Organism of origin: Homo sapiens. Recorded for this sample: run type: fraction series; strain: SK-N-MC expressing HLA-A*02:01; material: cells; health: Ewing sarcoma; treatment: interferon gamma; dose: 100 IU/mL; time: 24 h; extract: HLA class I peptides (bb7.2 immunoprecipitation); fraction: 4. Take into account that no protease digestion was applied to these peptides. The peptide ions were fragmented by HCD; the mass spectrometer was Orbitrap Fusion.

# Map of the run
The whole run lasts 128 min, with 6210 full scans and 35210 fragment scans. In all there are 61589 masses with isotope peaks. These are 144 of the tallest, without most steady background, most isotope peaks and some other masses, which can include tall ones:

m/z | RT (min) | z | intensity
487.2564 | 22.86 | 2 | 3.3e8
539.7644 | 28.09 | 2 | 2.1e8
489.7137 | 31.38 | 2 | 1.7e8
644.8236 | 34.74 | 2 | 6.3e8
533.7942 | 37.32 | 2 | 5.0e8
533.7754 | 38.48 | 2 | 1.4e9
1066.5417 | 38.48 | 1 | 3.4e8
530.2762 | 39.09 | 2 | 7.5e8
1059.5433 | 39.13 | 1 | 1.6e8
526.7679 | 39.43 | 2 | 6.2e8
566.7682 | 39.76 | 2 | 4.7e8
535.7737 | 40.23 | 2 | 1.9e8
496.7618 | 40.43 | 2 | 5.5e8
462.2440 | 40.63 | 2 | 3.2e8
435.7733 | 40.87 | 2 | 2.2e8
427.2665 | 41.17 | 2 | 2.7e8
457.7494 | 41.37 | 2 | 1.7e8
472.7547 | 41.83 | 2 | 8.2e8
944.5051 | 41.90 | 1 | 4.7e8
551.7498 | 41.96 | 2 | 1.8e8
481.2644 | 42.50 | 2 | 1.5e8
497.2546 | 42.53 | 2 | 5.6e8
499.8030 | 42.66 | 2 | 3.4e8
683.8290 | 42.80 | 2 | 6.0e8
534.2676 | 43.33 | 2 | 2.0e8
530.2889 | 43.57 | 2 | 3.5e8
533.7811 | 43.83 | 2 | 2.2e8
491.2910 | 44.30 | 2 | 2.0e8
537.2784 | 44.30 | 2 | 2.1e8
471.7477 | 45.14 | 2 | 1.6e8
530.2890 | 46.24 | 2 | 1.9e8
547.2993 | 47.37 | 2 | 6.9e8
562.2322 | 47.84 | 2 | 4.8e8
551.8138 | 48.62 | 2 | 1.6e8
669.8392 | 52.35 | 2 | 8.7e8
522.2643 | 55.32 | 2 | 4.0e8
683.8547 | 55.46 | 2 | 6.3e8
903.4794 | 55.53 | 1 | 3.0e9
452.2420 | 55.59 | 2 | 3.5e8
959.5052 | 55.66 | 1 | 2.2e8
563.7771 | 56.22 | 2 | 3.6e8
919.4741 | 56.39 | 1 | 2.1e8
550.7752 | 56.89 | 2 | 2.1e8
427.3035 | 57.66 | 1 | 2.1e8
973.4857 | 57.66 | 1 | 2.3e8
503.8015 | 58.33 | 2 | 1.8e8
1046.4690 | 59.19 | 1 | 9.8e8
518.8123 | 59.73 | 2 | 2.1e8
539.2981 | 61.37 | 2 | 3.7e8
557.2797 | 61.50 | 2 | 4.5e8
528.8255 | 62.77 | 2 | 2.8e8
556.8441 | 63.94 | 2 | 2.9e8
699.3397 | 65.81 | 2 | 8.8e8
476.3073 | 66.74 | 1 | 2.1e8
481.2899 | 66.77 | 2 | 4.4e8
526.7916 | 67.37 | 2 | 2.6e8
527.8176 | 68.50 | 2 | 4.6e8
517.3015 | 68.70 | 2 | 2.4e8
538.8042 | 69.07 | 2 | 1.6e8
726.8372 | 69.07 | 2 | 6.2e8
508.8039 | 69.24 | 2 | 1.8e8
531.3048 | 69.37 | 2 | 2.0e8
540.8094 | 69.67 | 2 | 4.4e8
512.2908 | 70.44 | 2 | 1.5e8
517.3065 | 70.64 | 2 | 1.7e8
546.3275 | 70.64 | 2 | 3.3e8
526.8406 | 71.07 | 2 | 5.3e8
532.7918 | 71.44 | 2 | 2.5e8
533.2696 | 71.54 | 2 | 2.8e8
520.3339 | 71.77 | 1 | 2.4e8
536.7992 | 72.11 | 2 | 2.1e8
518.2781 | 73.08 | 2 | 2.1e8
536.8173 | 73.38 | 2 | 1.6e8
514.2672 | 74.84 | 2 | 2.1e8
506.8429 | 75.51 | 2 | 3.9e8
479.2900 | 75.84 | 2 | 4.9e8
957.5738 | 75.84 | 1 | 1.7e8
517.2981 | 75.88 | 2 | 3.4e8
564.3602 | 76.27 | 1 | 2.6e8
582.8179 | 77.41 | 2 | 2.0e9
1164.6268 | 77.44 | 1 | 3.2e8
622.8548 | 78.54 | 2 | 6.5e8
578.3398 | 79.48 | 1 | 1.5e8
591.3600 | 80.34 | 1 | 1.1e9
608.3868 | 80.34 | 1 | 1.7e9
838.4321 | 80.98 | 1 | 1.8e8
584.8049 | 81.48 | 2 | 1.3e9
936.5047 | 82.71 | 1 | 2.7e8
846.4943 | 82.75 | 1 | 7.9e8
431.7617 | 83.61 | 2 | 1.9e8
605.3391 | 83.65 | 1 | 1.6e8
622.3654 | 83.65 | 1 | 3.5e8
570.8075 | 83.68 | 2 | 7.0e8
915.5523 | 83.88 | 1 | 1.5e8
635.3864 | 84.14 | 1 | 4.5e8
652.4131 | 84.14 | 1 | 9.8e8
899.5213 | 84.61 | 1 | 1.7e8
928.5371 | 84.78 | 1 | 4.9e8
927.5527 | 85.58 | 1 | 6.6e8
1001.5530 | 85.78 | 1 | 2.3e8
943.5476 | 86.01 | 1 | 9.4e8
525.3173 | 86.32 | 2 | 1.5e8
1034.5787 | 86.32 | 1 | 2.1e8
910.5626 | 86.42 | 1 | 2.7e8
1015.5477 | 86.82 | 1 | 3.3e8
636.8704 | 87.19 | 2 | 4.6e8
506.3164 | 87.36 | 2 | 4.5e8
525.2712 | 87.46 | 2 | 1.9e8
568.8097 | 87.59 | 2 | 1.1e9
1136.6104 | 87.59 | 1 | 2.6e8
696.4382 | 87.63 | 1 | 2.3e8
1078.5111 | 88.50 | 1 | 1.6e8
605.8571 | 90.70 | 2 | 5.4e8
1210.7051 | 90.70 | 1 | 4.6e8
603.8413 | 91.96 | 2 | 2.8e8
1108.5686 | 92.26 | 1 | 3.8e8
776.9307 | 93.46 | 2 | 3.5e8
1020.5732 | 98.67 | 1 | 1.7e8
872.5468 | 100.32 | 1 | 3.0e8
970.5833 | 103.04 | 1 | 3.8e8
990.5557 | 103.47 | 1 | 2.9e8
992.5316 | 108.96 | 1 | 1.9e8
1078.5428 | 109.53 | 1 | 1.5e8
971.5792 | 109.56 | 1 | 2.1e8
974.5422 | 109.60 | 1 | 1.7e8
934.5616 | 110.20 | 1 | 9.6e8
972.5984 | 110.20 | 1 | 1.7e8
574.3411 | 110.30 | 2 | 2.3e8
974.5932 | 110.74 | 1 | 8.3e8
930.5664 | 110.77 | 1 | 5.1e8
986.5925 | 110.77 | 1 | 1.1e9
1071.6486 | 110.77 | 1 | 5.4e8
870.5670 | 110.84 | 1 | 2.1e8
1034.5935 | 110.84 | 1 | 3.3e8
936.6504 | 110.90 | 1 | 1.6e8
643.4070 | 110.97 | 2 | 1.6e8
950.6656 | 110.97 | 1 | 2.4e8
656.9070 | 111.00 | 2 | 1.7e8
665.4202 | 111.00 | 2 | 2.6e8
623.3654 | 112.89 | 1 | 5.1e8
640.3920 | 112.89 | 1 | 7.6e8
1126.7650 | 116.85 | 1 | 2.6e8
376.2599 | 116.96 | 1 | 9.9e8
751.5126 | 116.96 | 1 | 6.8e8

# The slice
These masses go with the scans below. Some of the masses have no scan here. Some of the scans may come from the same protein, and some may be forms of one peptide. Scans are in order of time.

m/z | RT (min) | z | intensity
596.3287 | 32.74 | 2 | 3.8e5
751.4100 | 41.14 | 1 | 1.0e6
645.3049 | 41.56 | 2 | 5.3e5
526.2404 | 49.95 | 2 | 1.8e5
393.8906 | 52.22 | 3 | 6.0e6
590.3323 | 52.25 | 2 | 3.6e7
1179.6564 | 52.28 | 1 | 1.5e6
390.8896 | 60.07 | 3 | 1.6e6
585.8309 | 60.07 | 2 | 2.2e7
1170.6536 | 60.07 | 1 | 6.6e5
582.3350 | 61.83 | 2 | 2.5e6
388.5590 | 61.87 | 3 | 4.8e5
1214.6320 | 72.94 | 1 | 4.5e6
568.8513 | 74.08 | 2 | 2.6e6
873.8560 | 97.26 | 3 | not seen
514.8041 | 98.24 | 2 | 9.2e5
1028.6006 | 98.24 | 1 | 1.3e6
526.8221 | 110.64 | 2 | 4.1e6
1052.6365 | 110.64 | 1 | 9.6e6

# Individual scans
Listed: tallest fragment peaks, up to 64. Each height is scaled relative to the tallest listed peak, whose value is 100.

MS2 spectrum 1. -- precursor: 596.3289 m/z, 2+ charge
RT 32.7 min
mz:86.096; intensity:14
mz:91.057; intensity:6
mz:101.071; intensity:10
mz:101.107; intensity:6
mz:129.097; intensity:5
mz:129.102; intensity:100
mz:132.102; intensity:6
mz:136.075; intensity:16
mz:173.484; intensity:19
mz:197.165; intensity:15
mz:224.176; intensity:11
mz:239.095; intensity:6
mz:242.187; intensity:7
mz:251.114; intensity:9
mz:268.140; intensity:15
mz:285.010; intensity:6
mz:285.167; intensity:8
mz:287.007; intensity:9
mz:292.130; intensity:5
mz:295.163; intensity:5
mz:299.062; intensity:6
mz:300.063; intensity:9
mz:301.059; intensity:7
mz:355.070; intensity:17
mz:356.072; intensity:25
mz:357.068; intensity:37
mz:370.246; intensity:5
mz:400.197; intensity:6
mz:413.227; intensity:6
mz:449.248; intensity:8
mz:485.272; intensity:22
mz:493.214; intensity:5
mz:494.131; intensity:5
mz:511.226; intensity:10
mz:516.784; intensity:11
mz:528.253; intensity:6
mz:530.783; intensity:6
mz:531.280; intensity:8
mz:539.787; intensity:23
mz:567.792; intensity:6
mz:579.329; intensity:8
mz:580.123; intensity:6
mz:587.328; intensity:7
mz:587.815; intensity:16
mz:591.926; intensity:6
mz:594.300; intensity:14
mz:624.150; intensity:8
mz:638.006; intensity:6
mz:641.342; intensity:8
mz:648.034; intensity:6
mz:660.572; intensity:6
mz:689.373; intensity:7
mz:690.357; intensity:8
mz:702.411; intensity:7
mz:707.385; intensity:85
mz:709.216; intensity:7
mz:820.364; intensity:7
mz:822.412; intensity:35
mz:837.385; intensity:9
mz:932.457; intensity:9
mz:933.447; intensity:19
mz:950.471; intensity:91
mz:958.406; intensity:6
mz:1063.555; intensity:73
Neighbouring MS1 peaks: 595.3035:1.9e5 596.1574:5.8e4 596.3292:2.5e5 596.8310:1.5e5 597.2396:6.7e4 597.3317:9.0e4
Peak annotations:
mz,ion
132.102,y1
295.163,y2
579.329,y4
707.385,y5
822.412,y6
950.471,y7
1063.555,y8
242.187,b2
370.246,b3
485.272,b4
449.248,b7++
530.783,b8++
690.357,y5-NH3
932.457,y7-H2O
933.447,y7-NH3
224.176,b2-H2O
101.107,a1
587.328,parent-H2O++
587.815,parent-NH3++
285.167,internal-QR
292.130,internal-QY
400.197,internal-DQR
413.227,internal-QRQ
528.253,internal-QDQR
86.096,imm. L/I
101.071,imm. Q
136.075,imm. Y
Putative peptide: KLQDQRQYI [99%]

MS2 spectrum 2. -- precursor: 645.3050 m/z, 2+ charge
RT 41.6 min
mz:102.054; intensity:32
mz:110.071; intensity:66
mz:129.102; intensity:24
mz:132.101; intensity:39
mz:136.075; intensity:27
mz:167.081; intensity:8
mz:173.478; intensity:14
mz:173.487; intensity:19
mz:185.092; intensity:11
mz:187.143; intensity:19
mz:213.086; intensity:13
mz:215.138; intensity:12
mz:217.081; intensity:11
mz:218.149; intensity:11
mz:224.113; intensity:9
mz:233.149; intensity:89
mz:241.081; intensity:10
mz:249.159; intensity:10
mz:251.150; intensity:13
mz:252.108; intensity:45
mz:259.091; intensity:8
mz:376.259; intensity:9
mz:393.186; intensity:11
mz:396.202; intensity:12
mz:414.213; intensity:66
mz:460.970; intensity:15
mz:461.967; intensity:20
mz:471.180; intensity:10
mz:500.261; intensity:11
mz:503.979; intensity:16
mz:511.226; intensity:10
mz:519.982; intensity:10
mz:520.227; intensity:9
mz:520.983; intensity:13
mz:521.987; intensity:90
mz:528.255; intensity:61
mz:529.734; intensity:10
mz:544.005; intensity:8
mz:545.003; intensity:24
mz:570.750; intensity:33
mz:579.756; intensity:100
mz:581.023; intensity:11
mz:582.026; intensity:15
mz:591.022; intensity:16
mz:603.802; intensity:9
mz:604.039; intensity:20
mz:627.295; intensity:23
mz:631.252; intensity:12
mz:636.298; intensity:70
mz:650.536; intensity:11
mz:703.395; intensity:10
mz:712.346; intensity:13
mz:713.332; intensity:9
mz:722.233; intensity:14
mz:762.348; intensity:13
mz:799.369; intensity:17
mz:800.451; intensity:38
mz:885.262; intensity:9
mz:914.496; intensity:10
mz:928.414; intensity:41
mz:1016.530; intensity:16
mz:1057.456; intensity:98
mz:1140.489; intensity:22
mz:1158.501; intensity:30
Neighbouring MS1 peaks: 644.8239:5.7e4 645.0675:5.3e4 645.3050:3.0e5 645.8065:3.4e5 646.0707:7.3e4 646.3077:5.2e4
Peak annotations:
mz,ion
132.101,y1
233.149,y2
762.348,y7
414.213,b3
528.255,b4
712.346,b6
799.369,b7
928.414,b8
1057.456,b9
1158.501,b10
579.756,b10++
215.138,y2-H2O
396.202,b3-H2O
511.226,b4-NH3
520.227,b9-H2O++
1140.489,b10-H2O
570.750,b10-H2O++
249.159,a2
500.261,a4
636.298,parent-H2O++
167.081,internal-PS-H2O
185.092,internal-PS
217.081,internal-SE
224.113,internal-HN-CO
241.081,internal-EE-H2O
251.150,internal-LH
252.108,internal-HN
259.091,internal-EE
631.252,internal-PSSEET
102.054,imm. E
110.071,imm. H
136.075,imm. Y
Putative peptide: YLHNPSSEETI [99%]

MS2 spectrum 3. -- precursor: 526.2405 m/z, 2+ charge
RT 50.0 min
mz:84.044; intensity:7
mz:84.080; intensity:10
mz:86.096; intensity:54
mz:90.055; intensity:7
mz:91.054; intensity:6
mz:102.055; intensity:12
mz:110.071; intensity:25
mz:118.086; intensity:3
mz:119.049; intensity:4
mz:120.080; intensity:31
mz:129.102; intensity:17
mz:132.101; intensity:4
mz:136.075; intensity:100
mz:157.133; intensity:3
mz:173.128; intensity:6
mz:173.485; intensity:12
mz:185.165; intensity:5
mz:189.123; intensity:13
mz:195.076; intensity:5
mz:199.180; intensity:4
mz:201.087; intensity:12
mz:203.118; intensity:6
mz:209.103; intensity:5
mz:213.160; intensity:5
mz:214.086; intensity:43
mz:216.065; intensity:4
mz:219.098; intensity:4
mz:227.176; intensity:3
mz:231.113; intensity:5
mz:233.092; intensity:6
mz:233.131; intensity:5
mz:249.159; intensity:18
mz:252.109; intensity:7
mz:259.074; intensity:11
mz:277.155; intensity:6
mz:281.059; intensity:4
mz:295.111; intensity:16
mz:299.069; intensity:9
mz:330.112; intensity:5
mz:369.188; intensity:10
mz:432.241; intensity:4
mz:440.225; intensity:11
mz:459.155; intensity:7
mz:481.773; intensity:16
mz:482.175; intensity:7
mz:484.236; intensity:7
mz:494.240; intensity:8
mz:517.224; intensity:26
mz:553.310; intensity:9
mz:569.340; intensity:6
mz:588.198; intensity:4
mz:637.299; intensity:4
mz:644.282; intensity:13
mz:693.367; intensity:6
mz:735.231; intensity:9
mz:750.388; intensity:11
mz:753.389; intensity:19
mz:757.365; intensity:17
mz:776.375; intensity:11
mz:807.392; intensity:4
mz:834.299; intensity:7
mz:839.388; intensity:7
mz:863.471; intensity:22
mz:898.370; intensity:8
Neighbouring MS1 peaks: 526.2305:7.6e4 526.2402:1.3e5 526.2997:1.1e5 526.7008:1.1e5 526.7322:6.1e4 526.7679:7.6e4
Peak annotations:
mz,ion
90.055,y1
644.282,y7
757.365,y8
295.111,b2
231.113,b2-CH4SO
494.240,parent-CH4SO++
517.224,parent-H2O++
86.096,imm. L/I
110.071,imm. H
120.080,imm. F
Putative peptide: FM[Oxidation]IAHCTAAA [25%]

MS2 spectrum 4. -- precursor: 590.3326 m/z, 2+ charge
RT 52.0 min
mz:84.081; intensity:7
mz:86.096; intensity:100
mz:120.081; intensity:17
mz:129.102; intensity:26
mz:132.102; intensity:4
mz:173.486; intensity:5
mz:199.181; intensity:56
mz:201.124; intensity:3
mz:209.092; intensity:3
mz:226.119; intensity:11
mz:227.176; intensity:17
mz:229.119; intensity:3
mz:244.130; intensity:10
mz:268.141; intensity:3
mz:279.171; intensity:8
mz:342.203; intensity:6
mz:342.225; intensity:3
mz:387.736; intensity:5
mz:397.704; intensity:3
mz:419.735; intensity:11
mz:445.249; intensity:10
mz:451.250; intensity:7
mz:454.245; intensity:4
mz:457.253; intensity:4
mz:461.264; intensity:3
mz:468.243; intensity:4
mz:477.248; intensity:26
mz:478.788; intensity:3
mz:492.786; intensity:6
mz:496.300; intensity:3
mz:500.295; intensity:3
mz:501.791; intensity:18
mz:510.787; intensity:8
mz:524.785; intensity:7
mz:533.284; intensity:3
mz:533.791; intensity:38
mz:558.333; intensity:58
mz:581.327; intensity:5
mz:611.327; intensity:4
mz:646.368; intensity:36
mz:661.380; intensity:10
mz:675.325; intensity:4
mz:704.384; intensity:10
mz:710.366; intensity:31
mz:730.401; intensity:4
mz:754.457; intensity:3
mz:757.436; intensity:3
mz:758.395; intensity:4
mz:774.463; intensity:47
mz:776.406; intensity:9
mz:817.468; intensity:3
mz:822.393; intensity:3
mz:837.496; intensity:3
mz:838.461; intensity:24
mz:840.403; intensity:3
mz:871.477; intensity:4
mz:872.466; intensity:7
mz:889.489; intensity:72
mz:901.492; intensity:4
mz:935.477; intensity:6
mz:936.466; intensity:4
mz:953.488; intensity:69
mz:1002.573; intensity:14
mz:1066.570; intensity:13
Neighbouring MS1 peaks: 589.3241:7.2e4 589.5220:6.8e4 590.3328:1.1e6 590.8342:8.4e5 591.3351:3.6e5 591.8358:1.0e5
Peak annotations:
mz,ion
132.102,y1
279.171,y2
710.366,y6
838.461,y7
419.735,y7++
953.488,y8
477.248,y8++
1066.570,y9
533.791,y9++
227.176,b2
342.203,b3
754.457,b7
901.492,b8
451.250,b8++
524.785,b9++
646.368,y6-CH4SO
774.463,y7-CH4SO
387.736,y7-CH4SO++
889.489,y8-CH4SO
935.477,y8-H2O
936.466,y8-NH3
445.249,y8-CH4SO++
468.243,y8-H2O++
1002.573,y9-CH4SO
501.791,y9-CH4SO++
837.496,b8-CH4SO
199.181,a2
558.333,parent-CH4SO++
581.327,parent-H2O++
201.124,internal-LD-CO
229.119,internal-LD
244.130,internal-DK
342.225,internal-KGR
457.253,internal-DKGR
84.081,imm. K-NH3
86.096,imm. L/I
120.081,imm. F
Putative peptide: ILDKGRAM[Oxidation]FL [99%]

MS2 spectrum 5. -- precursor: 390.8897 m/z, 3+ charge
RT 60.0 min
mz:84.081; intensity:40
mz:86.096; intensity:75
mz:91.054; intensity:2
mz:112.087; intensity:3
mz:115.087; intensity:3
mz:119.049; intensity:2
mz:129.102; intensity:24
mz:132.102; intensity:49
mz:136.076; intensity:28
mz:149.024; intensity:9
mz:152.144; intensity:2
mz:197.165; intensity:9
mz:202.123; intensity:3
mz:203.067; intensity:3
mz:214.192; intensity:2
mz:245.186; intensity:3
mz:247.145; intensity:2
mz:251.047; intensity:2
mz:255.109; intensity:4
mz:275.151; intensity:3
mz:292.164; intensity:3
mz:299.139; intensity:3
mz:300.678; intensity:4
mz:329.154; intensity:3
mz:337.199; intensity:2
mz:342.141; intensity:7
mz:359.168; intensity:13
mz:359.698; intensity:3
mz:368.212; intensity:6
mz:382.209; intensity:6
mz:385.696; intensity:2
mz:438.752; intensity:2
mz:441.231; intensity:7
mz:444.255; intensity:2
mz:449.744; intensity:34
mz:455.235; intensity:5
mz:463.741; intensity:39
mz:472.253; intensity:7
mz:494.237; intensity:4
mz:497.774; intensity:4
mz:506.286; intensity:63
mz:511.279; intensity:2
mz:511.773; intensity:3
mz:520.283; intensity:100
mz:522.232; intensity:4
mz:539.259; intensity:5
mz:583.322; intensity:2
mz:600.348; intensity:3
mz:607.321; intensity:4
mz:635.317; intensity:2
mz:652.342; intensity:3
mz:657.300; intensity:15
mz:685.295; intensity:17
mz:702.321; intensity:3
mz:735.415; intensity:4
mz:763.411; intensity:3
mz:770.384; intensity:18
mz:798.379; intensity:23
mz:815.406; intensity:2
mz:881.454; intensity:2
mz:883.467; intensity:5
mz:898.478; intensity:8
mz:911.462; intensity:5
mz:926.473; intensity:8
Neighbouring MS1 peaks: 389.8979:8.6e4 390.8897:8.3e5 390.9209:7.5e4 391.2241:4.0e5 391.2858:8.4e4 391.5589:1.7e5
Peak annotations:
mz,ion
132.102,y1
245.186,y2
600.348,b5
300.678,b5++
763.411,b6
382.209,b6++
926.473,b7
463.741,b7++
520.283,b8++
911.462,y7-H2O
583.322,b5-NH3
292.164,b5-NH3++
511.279,b8-H2O++
511.773,b8-NH3++
214.192,a2
735.415,a6
898.478,a7
203.067,internal-SD
359.168,internal-SDR
472.253,internal-ISDR
522.232,internal-SDRY
84.081,imm. K-NH3
86.096,imm. L/I
112.087,imm. R-NH3
136.076,imm. Y
Putative peptide: KISDRYYLL [95%]

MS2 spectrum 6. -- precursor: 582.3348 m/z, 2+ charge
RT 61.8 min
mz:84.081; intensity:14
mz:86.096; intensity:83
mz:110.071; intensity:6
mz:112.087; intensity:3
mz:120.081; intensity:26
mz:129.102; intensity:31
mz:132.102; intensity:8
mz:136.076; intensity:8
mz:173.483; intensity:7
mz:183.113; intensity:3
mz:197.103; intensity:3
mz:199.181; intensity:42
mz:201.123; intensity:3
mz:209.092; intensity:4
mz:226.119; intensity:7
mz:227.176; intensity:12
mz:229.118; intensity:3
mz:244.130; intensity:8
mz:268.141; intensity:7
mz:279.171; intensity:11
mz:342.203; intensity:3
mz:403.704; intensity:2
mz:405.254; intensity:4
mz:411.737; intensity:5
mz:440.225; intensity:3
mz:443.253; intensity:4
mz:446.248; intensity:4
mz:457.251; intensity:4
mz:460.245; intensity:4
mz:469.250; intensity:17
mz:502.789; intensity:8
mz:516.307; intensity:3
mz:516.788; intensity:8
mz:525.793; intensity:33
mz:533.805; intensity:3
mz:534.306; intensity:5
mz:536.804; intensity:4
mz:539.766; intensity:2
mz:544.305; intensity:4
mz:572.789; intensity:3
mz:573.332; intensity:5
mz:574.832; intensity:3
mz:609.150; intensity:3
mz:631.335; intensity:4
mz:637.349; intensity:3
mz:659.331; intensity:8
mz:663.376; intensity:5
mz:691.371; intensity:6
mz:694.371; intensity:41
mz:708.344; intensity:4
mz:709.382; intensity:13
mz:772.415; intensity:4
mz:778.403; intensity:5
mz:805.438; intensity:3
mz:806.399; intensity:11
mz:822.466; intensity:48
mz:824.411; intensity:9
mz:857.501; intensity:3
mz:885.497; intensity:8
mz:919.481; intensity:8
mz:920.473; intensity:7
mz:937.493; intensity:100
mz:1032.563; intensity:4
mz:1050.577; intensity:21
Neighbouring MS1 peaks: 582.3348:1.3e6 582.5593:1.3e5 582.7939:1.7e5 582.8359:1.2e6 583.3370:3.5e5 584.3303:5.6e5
Relative to scan 4, the neutral mass is about 16.00 Da lighter. Shared peaks include that scan's b2, b3, y1 and y2. Moved by the same mass, divided by the ion's charge: scan 4's b8 to 885.497, b8++ to 443.253, b9++ to 516.788, y6 to 694.371, y7 to 822.466.
Peak annotations:
mz,ion
132.102,y1
279.171,y2
637.349,y5
694.371,y6
822.466,y7
411.737,y7++
937.493,y8
469.250,y8++
1050.577,y9
525.793,y9++
227.176,b2
342.203,b3
885.497,b8
443.253,b8++
1032.563,b9
516.788,b9++
805.438,y7-NH3
919.481,y8-H2O
920.473,y8-NH3
460.245,y8-H2O++
199.181,a2
857.501,a8
573.332,parent-H2O++
201.123,internal-LD-CO
229.118,internal-LD
244.130,internal-DK
457.251,internal-DKGR
84.081,imm. K-NH3
86.096,imm. L/I
112.087,imm. R-NH3
120.081,imm. F
Putative peptide: ILDKGRAMFL [99%]

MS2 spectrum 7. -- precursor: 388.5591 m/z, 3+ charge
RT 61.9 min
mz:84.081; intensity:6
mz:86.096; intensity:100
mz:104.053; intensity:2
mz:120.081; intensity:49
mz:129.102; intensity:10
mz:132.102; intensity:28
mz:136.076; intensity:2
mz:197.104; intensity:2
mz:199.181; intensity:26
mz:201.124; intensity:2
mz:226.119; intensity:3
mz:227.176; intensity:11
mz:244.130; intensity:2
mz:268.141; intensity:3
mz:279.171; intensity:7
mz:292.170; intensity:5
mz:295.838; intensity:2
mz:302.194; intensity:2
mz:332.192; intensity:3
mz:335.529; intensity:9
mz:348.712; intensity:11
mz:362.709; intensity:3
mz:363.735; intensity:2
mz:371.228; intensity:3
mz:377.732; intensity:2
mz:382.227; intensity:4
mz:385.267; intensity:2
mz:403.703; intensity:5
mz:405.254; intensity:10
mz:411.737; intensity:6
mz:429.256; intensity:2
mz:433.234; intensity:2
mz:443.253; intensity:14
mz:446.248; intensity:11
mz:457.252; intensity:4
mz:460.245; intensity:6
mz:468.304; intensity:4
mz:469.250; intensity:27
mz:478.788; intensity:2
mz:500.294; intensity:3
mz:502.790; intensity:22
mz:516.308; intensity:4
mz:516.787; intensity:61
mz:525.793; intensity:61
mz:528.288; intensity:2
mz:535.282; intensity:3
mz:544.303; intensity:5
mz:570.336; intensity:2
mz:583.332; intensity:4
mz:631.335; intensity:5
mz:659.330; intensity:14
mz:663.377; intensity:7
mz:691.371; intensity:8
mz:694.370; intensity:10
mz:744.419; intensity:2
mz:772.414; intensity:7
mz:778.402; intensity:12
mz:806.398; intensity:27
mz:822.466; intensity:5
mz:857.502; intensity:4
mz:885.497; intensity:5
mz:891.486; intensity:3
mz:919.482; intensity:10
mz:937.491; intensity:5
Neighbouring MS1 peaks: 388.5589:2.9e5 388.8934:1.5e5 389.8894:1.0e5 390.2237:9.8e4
Same neutral mass as scan 6, in a different charge state and at about the same time. Recurring here: scan 6's y1, y2, y6, y7, y7++, y8, y8++ and y9++.
Peak annotations:
mz,ion
132.102,y1
279.171,y2
694.370,y6
822.466,y7
411.737,y7++
937.491,y8
469.250,y8++
525.793,y9++
227.176,b2
377.732,b7++
885.497,b8
443.253,b8++
516.787,b9++
919.482,y8-H2O
460.245,y8-H2O++
199.181,a2
857.502,a8
244.130,internal-DK
457.252,internal-DKGR
84.081,imm. K-NH3
86.096,imm. L/I
104.053,imm. M
120.081,imm. F
Putative peptide: ILDKGRAMFL [99%]

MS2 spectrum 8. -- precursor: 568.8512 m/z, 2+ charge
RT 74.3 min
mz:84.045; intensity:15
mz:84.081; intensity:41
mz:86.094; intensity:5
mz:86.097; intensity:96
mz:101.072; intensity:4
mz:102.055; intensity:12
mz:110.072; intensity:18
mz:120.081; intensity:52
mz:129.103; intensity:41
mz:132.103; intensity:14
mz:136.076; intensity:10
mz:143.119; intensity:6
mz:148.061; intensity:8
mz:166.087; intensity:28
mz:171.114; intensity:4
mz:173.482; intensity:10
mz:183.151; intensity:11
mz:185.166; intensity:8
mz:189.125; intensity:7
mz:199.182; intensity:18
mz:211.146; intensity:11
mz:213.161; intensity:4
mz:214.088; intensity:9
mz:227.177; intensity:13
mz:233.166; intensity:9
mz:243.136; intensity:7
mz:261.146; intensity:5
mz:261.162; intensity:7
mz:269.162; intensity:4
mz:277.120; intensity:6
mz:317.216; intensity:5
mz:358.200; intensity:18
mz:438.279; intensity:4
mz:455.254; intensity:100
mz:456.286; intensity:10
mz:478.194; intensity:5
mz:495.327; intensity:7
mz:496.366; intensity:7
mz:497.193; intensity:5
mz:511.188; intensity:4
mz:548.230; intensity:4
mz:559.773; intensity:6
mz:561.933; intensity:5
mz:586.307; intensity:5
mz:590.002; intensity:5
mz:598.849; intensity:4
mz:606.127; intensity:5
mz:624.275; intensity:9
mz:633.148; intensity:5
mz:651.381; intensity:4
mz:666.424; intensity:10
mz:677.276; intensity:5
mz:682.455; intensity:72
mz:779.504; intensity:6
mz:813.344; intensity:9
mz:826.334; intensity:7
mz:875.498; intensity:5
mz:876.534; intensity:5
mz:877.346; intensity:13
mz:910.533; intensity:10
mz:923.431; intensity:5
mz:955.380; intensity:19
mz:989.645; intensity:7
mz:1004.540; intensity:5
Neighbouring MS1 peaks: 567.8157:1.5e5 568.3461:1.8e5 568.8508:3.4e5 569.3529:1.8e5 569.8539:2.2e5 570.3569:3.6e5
Peak annotations:
mz,ion
148.061,y1
261.146,y2
358.200,y3
455.254,y4
910.533,y8
227.177,b2
682.455,b6
779.504,b7
989.645,b9
495.327,b9++
243.136,y2-H2O
199.182,a2
183.151,internal-IP-CO
185.166,internal-VI-CO
211.146,internal-IP
213.161,internal-VI
456.286,internal-LKDV
84.045,imm. E-H2O
84.081,imm. K-NH3
86.097,imm. L/I
102.055,imm. E
Putative peptide: ILKDVIPPLE [98%]

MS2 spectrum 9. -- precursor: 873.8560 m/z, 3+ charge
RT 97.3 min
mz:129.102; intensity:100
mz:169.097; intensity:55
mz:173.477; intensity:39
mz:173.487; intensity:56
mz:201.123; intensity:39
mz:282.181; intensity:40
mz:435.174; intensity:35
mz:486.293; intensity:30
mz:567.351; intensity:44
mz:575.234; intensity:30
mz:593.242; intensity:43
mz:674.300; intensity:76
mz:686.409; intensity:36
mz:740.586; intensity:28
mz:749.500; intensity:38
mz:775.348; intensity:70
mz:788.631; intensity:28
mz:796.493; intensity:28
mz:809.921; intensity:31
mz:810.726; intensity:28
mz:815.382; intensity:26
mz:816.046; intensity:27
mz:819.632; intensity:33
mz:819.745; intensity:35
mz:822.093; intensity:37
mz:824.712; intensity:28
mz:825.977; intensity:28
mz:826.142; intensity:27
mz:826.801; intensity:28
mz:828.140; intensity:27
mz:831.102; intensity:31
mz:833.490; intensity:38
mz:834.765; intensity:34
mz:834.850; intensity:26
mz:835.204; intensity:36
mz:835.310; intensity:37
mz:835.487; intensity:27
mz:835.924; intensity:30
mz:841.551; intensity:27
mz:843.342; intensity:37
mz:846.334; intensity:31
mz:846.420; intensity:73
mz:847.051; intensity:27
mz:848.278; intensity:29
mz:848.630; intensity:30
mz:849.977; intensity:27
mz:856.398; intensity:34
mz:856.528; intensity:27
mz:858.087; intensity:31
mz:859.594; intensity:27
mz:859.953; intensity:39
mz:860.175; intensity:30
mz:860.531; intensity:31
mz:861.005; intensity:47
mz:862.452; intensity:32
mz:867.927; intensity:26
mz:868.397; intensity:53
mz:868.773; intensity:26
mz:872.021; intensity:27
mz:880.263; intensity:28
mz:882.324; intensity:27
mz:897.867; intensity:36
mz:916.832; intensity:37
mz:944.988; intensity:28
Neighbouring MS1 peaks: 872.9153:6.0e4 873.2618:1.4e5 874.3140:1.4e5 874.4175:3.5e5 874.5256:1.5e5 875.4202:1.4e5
Peak annotations: nothing assigned
Putative peptide: unknown

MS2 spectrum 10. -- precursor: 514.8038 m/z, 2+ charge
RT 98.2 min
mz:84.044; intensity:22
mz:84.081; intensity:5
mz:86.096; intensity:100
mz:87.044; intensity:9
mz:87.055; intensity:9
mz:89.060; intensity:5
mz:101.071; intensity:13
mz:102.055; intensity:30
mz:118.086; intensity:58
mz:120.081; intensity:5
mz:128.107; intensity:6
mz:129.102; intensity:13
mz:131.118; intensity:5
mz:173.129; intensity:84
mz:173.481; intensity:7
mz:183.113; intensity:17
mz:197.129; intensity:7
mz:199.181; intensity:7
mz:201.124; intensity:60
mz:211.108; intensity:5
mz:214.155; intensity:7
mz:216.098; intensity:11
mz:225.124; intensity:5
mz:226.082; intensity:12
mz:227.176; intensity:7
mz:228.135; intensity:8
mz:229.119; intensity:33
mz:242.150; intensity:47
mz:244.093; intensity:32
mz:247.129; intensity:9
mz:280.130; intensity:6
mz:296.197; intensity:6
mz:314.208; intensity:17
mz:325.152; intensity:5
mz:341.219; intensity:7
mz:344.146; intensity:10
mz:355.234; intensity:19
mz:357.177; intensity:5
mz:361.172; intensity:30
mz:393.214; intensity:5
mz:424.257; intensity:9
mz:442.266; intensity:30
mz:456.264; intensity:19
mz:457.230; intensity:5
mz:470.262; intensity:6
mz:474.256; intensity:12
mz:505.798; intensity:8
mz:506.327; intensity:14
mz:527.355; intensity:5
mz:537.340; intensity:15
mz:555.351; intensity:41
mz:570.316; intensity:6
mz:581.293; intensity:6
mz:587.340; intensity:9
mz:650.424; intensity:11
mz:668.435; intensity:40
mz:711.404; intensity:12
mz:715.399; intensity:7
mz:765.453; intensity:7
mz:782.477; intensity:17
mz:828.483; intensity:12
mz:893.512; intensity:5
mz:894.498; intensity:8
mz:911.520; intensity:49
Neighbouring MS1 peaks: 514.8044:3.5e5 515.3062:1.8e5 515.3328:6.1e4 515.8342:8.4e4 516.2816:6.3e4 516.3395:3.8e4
Peak annotations:
mz,ion
118.086,y1
247.129,y2
361.172,y3
474.256,y4
587.340,y5
715.399,y6
828.483,y7
201.124,b2
314.208,b3
442.266,b4
555.351,b5
668.435,b6
782.477,b7
911.520,b8
229.119,y2-H2O
344.146,y3-NH3
457.230,y4-NH3
570.316,y5-NH3
183.113,b2-H2O
296.197,b3-H2O
424.257,b4-H2O
537.340,b5-H2O
650.424,b6-H2O
765.453,b7-NH3
893.512,b8-H2O
894.498,b8-NH3
173.129,a2
527.355,a5
505.798,parent-H2O++
199.181,internal-LL-CO
214.155,internal-IQ-CO
216.098,internal-NE-CO
226.082,internal-NE-H2O
227.176,internal-LL
228.135,internal-LN
242.150,internal-IQ
244.093,internal-NE
341.219,internal-VIQ
355.234,internal-IQL
357.177,internal-LNE
470.262,internal-LLNE
84.044,imm. E-H2O
86.096,imm. L/I
87.055,imm. N
101.071,imm. Q
102.055,imm. E
Putative peptide: TVIQLLNEV [99%]

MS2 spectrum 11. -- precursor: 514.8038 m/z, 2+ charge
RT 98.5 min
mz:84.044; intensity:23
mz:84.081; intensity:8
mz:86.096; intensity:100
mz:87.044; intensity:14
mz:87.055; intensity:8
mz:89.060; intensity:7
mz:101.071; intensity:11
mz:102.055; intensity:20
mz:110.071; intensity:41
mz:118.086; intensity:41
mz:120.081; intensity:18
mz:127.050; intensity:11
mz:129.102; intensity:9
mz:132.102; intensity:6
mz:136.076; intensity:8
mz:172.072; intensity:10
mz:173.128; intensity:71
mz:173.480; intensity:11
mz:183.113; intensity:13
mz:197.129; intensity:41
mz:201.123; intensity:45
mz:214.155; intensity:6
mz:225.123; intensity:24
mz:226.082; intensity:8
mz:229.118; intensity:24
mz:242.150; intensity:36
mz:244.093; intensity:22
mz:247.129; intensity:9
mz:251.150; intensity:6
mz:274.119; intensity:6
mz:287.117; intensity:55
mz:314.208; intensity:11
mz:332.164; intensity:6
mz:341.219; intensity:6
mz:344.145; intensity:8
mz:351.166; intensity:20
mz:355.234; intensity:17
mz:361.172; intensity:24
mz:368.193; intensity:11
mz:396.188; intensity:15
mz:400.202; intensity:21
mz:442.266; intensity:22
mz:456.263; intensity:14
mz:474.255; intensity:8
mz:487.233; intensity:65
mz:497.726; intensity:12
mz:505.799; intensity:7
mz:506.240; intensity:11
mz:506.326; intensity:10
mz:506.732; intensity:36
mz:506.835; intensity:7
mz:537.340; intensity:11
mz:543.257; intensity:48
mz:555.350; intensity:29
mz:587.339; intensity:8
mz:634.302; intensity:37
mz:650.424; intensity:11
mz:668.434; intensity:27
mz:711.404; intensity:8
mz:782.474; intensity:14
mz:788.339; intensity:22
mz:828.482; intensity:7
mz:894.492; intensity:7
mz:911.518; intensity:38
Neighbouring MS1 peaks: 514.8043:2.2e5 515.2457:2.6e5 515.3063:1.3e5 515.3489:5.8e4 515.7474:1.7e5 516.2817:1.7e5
The same precursor as scan 10 and at about the same time. Recurring here: scan 10's b7, b8, y1, y2, y3, y4, y5 and y7.
Peak annotations:
mz,ion
118.086,y1
247.129,y2
361.172,y3
474.255,y4
587.339,y5
828.482,y7
201.123,b2
314.208,b3
442.266,b4
555.350,b5
668.434,b6
782.474,b7
911.518,b8
229.118,y2-H2O
344.145,y3-NH3
183.113,b2-H2O
537.340,b5-H2O
650.424,b6-H2O
894.492,b8-NH3
173.128,a2
505.799,parent-H2O++
214.155,internal-IQ-CO
226.082,internal-NE-H2O
242.150,internal-IQ
244.093,internal-NE
341.219,internal-VIQ
355.234,internal-IQL
84.044,imm. E-H2O
86.096,imm. L/I
87.055,imm. N
101.071,imm. Q
102.055,imm. E
Putative peptide: TVIQLLNEV [99%]

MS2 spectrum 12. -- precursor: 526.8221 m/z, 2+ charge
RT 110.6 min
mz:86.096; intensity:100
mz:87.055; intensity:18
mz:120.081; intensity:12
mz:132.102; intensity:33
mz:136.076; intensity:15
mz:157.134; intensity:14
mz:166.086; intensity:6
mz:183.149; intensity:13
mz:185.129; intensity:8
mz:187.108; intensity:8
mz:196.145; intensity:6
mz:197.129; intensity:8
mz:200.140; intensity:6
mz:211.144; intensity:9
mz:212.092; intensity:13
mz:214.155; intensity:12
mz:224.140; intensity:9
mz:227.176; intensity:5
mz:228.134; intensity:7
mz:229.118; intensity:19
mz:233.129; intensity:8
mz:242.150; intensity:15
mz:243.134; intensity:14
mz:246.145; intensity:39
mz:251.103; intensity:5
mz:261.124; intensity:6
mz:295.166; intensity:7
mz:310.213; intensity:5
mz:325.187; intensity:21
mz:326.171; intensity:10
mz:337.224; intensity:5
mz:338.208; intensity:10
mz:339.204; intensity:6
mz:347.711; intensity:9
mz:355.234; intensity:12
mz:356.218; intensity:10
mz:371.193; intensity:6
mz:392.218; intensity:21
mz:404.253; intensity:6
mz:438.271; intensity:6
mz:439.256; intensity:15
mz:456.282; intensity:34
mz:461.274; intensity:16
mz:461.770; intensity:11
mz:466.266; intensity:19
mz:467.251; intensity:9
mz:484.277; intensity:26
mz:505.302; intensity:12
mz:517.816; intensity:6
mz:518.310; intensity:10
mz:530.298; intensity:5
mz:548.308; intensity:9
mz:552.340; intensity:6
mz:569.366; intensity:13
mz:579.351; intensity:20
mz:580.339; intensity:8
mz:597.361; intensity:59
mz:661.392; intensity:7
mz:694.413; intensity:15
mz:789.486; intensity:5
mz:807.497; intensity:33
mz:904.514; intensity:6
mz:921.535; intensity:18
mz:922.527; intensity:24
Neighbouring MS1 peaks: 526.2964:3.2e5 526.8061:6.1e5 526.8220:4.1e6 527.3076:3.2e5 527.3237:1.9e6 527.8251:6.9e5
Peak annotations:
mz,ion
132.102,y1
246.145,y2
456.282,y4
569.366,y5
242.150,b2
355.234,b3
484.277,b4
597.361,b5
694.413,b6
807.497,b7
921.535,b8
228.134,y2-H2O
229.118,y2-NH3
438.271,y4-H2O
439.256,y4-NH3
552.340,y5-NH3
224.140,b2-H2O
337.224,b3-H2O
338.208,b3-NH3
466.266,b4-H2O
467.251,b4-NH3
579.351,b5-H2O
580.339,b5-NH3
789.486,b7-H2O
904.514,b8-NH3
214.155,a2
517.816,parent-H2O++
518.310,parent-NH3++
183.149,internal-LP-CO
211.144,internal-LP
227.176,internal-LL
243.134,internal-LE
325.187,internal-PLN
356.218,internal-LLE
86.096,imm. L/I
87.055,imm. N
Putative peptide: QLLELPLNL [99%]

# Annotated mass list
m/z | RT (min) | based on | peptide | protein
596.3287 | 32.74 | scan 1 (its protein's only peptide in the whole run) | KLQDQRQYI | TRIM26 (rests on one peptide)
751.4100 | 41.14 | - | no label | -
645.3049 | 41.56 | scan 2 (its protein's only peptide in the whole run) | YLHNPSSEETI | TMEM131 (rests on one peptide)
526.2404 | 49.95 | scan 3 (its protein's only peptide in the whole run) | FM[Oxidation]IAHCTAAA (only a guess) | HAL, if the peptide is right (rests on one peptide)
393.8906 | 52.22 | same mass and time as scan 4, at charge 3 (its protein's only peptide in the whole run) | ILDKGRAM[Oxidation]FL | ANAPC5 (rests on one peptide)
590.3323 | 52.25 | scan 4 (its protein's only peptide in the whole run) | ILDKGRAM[Oxidation]FL | ANAPC5 (rests on one peptide)
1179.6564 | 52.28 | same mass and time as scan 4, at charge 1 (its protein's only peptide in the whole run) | ILDKGRAM[Oxidation]FL | ANAPC5 (rests on one peptide)
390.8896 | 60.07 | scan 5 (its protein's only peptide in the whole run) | KISDRYYLL | LHX9 (or a close relative) (rests on one peptide)
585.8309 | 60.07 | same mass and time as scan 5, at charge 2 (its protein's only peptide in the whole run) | KISDRYYLL | LHX9 (or a close relative) (rests on one peptide)
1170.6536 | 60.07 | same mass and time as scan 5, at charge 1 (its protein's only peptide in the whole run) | KISDRYYLL | LHX9 (or a close relative) (rests on one peptide)
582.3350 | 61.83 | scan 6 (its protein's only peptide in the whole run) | ILDKGRAMFL | ANAPC5 (rests on one peptide)
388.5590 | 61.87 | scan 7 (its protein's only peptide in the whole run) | ILDKGRAMFL | ANAPC5 (rests on one peptide)
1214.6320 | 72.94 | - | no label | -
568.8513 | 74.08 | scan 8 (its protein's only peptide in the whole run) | ILKDVIPPLE | ARHGAP15 (rests on one peptide)
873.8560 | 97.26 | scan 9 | no label | -
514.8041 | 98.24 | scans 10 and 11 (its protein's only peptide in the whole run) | TVIQLLNEV | HAUS6 (rests on one peptide)
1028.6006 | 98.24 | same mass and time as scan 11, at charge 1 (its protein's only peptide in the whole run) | TVIQLLNEV | HAUS6 (rests on one peptide)
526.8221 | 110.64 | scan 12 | QLLELPLNL | EP400
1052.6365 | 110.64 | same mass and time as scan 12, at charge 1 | QLLELPLNL | EP400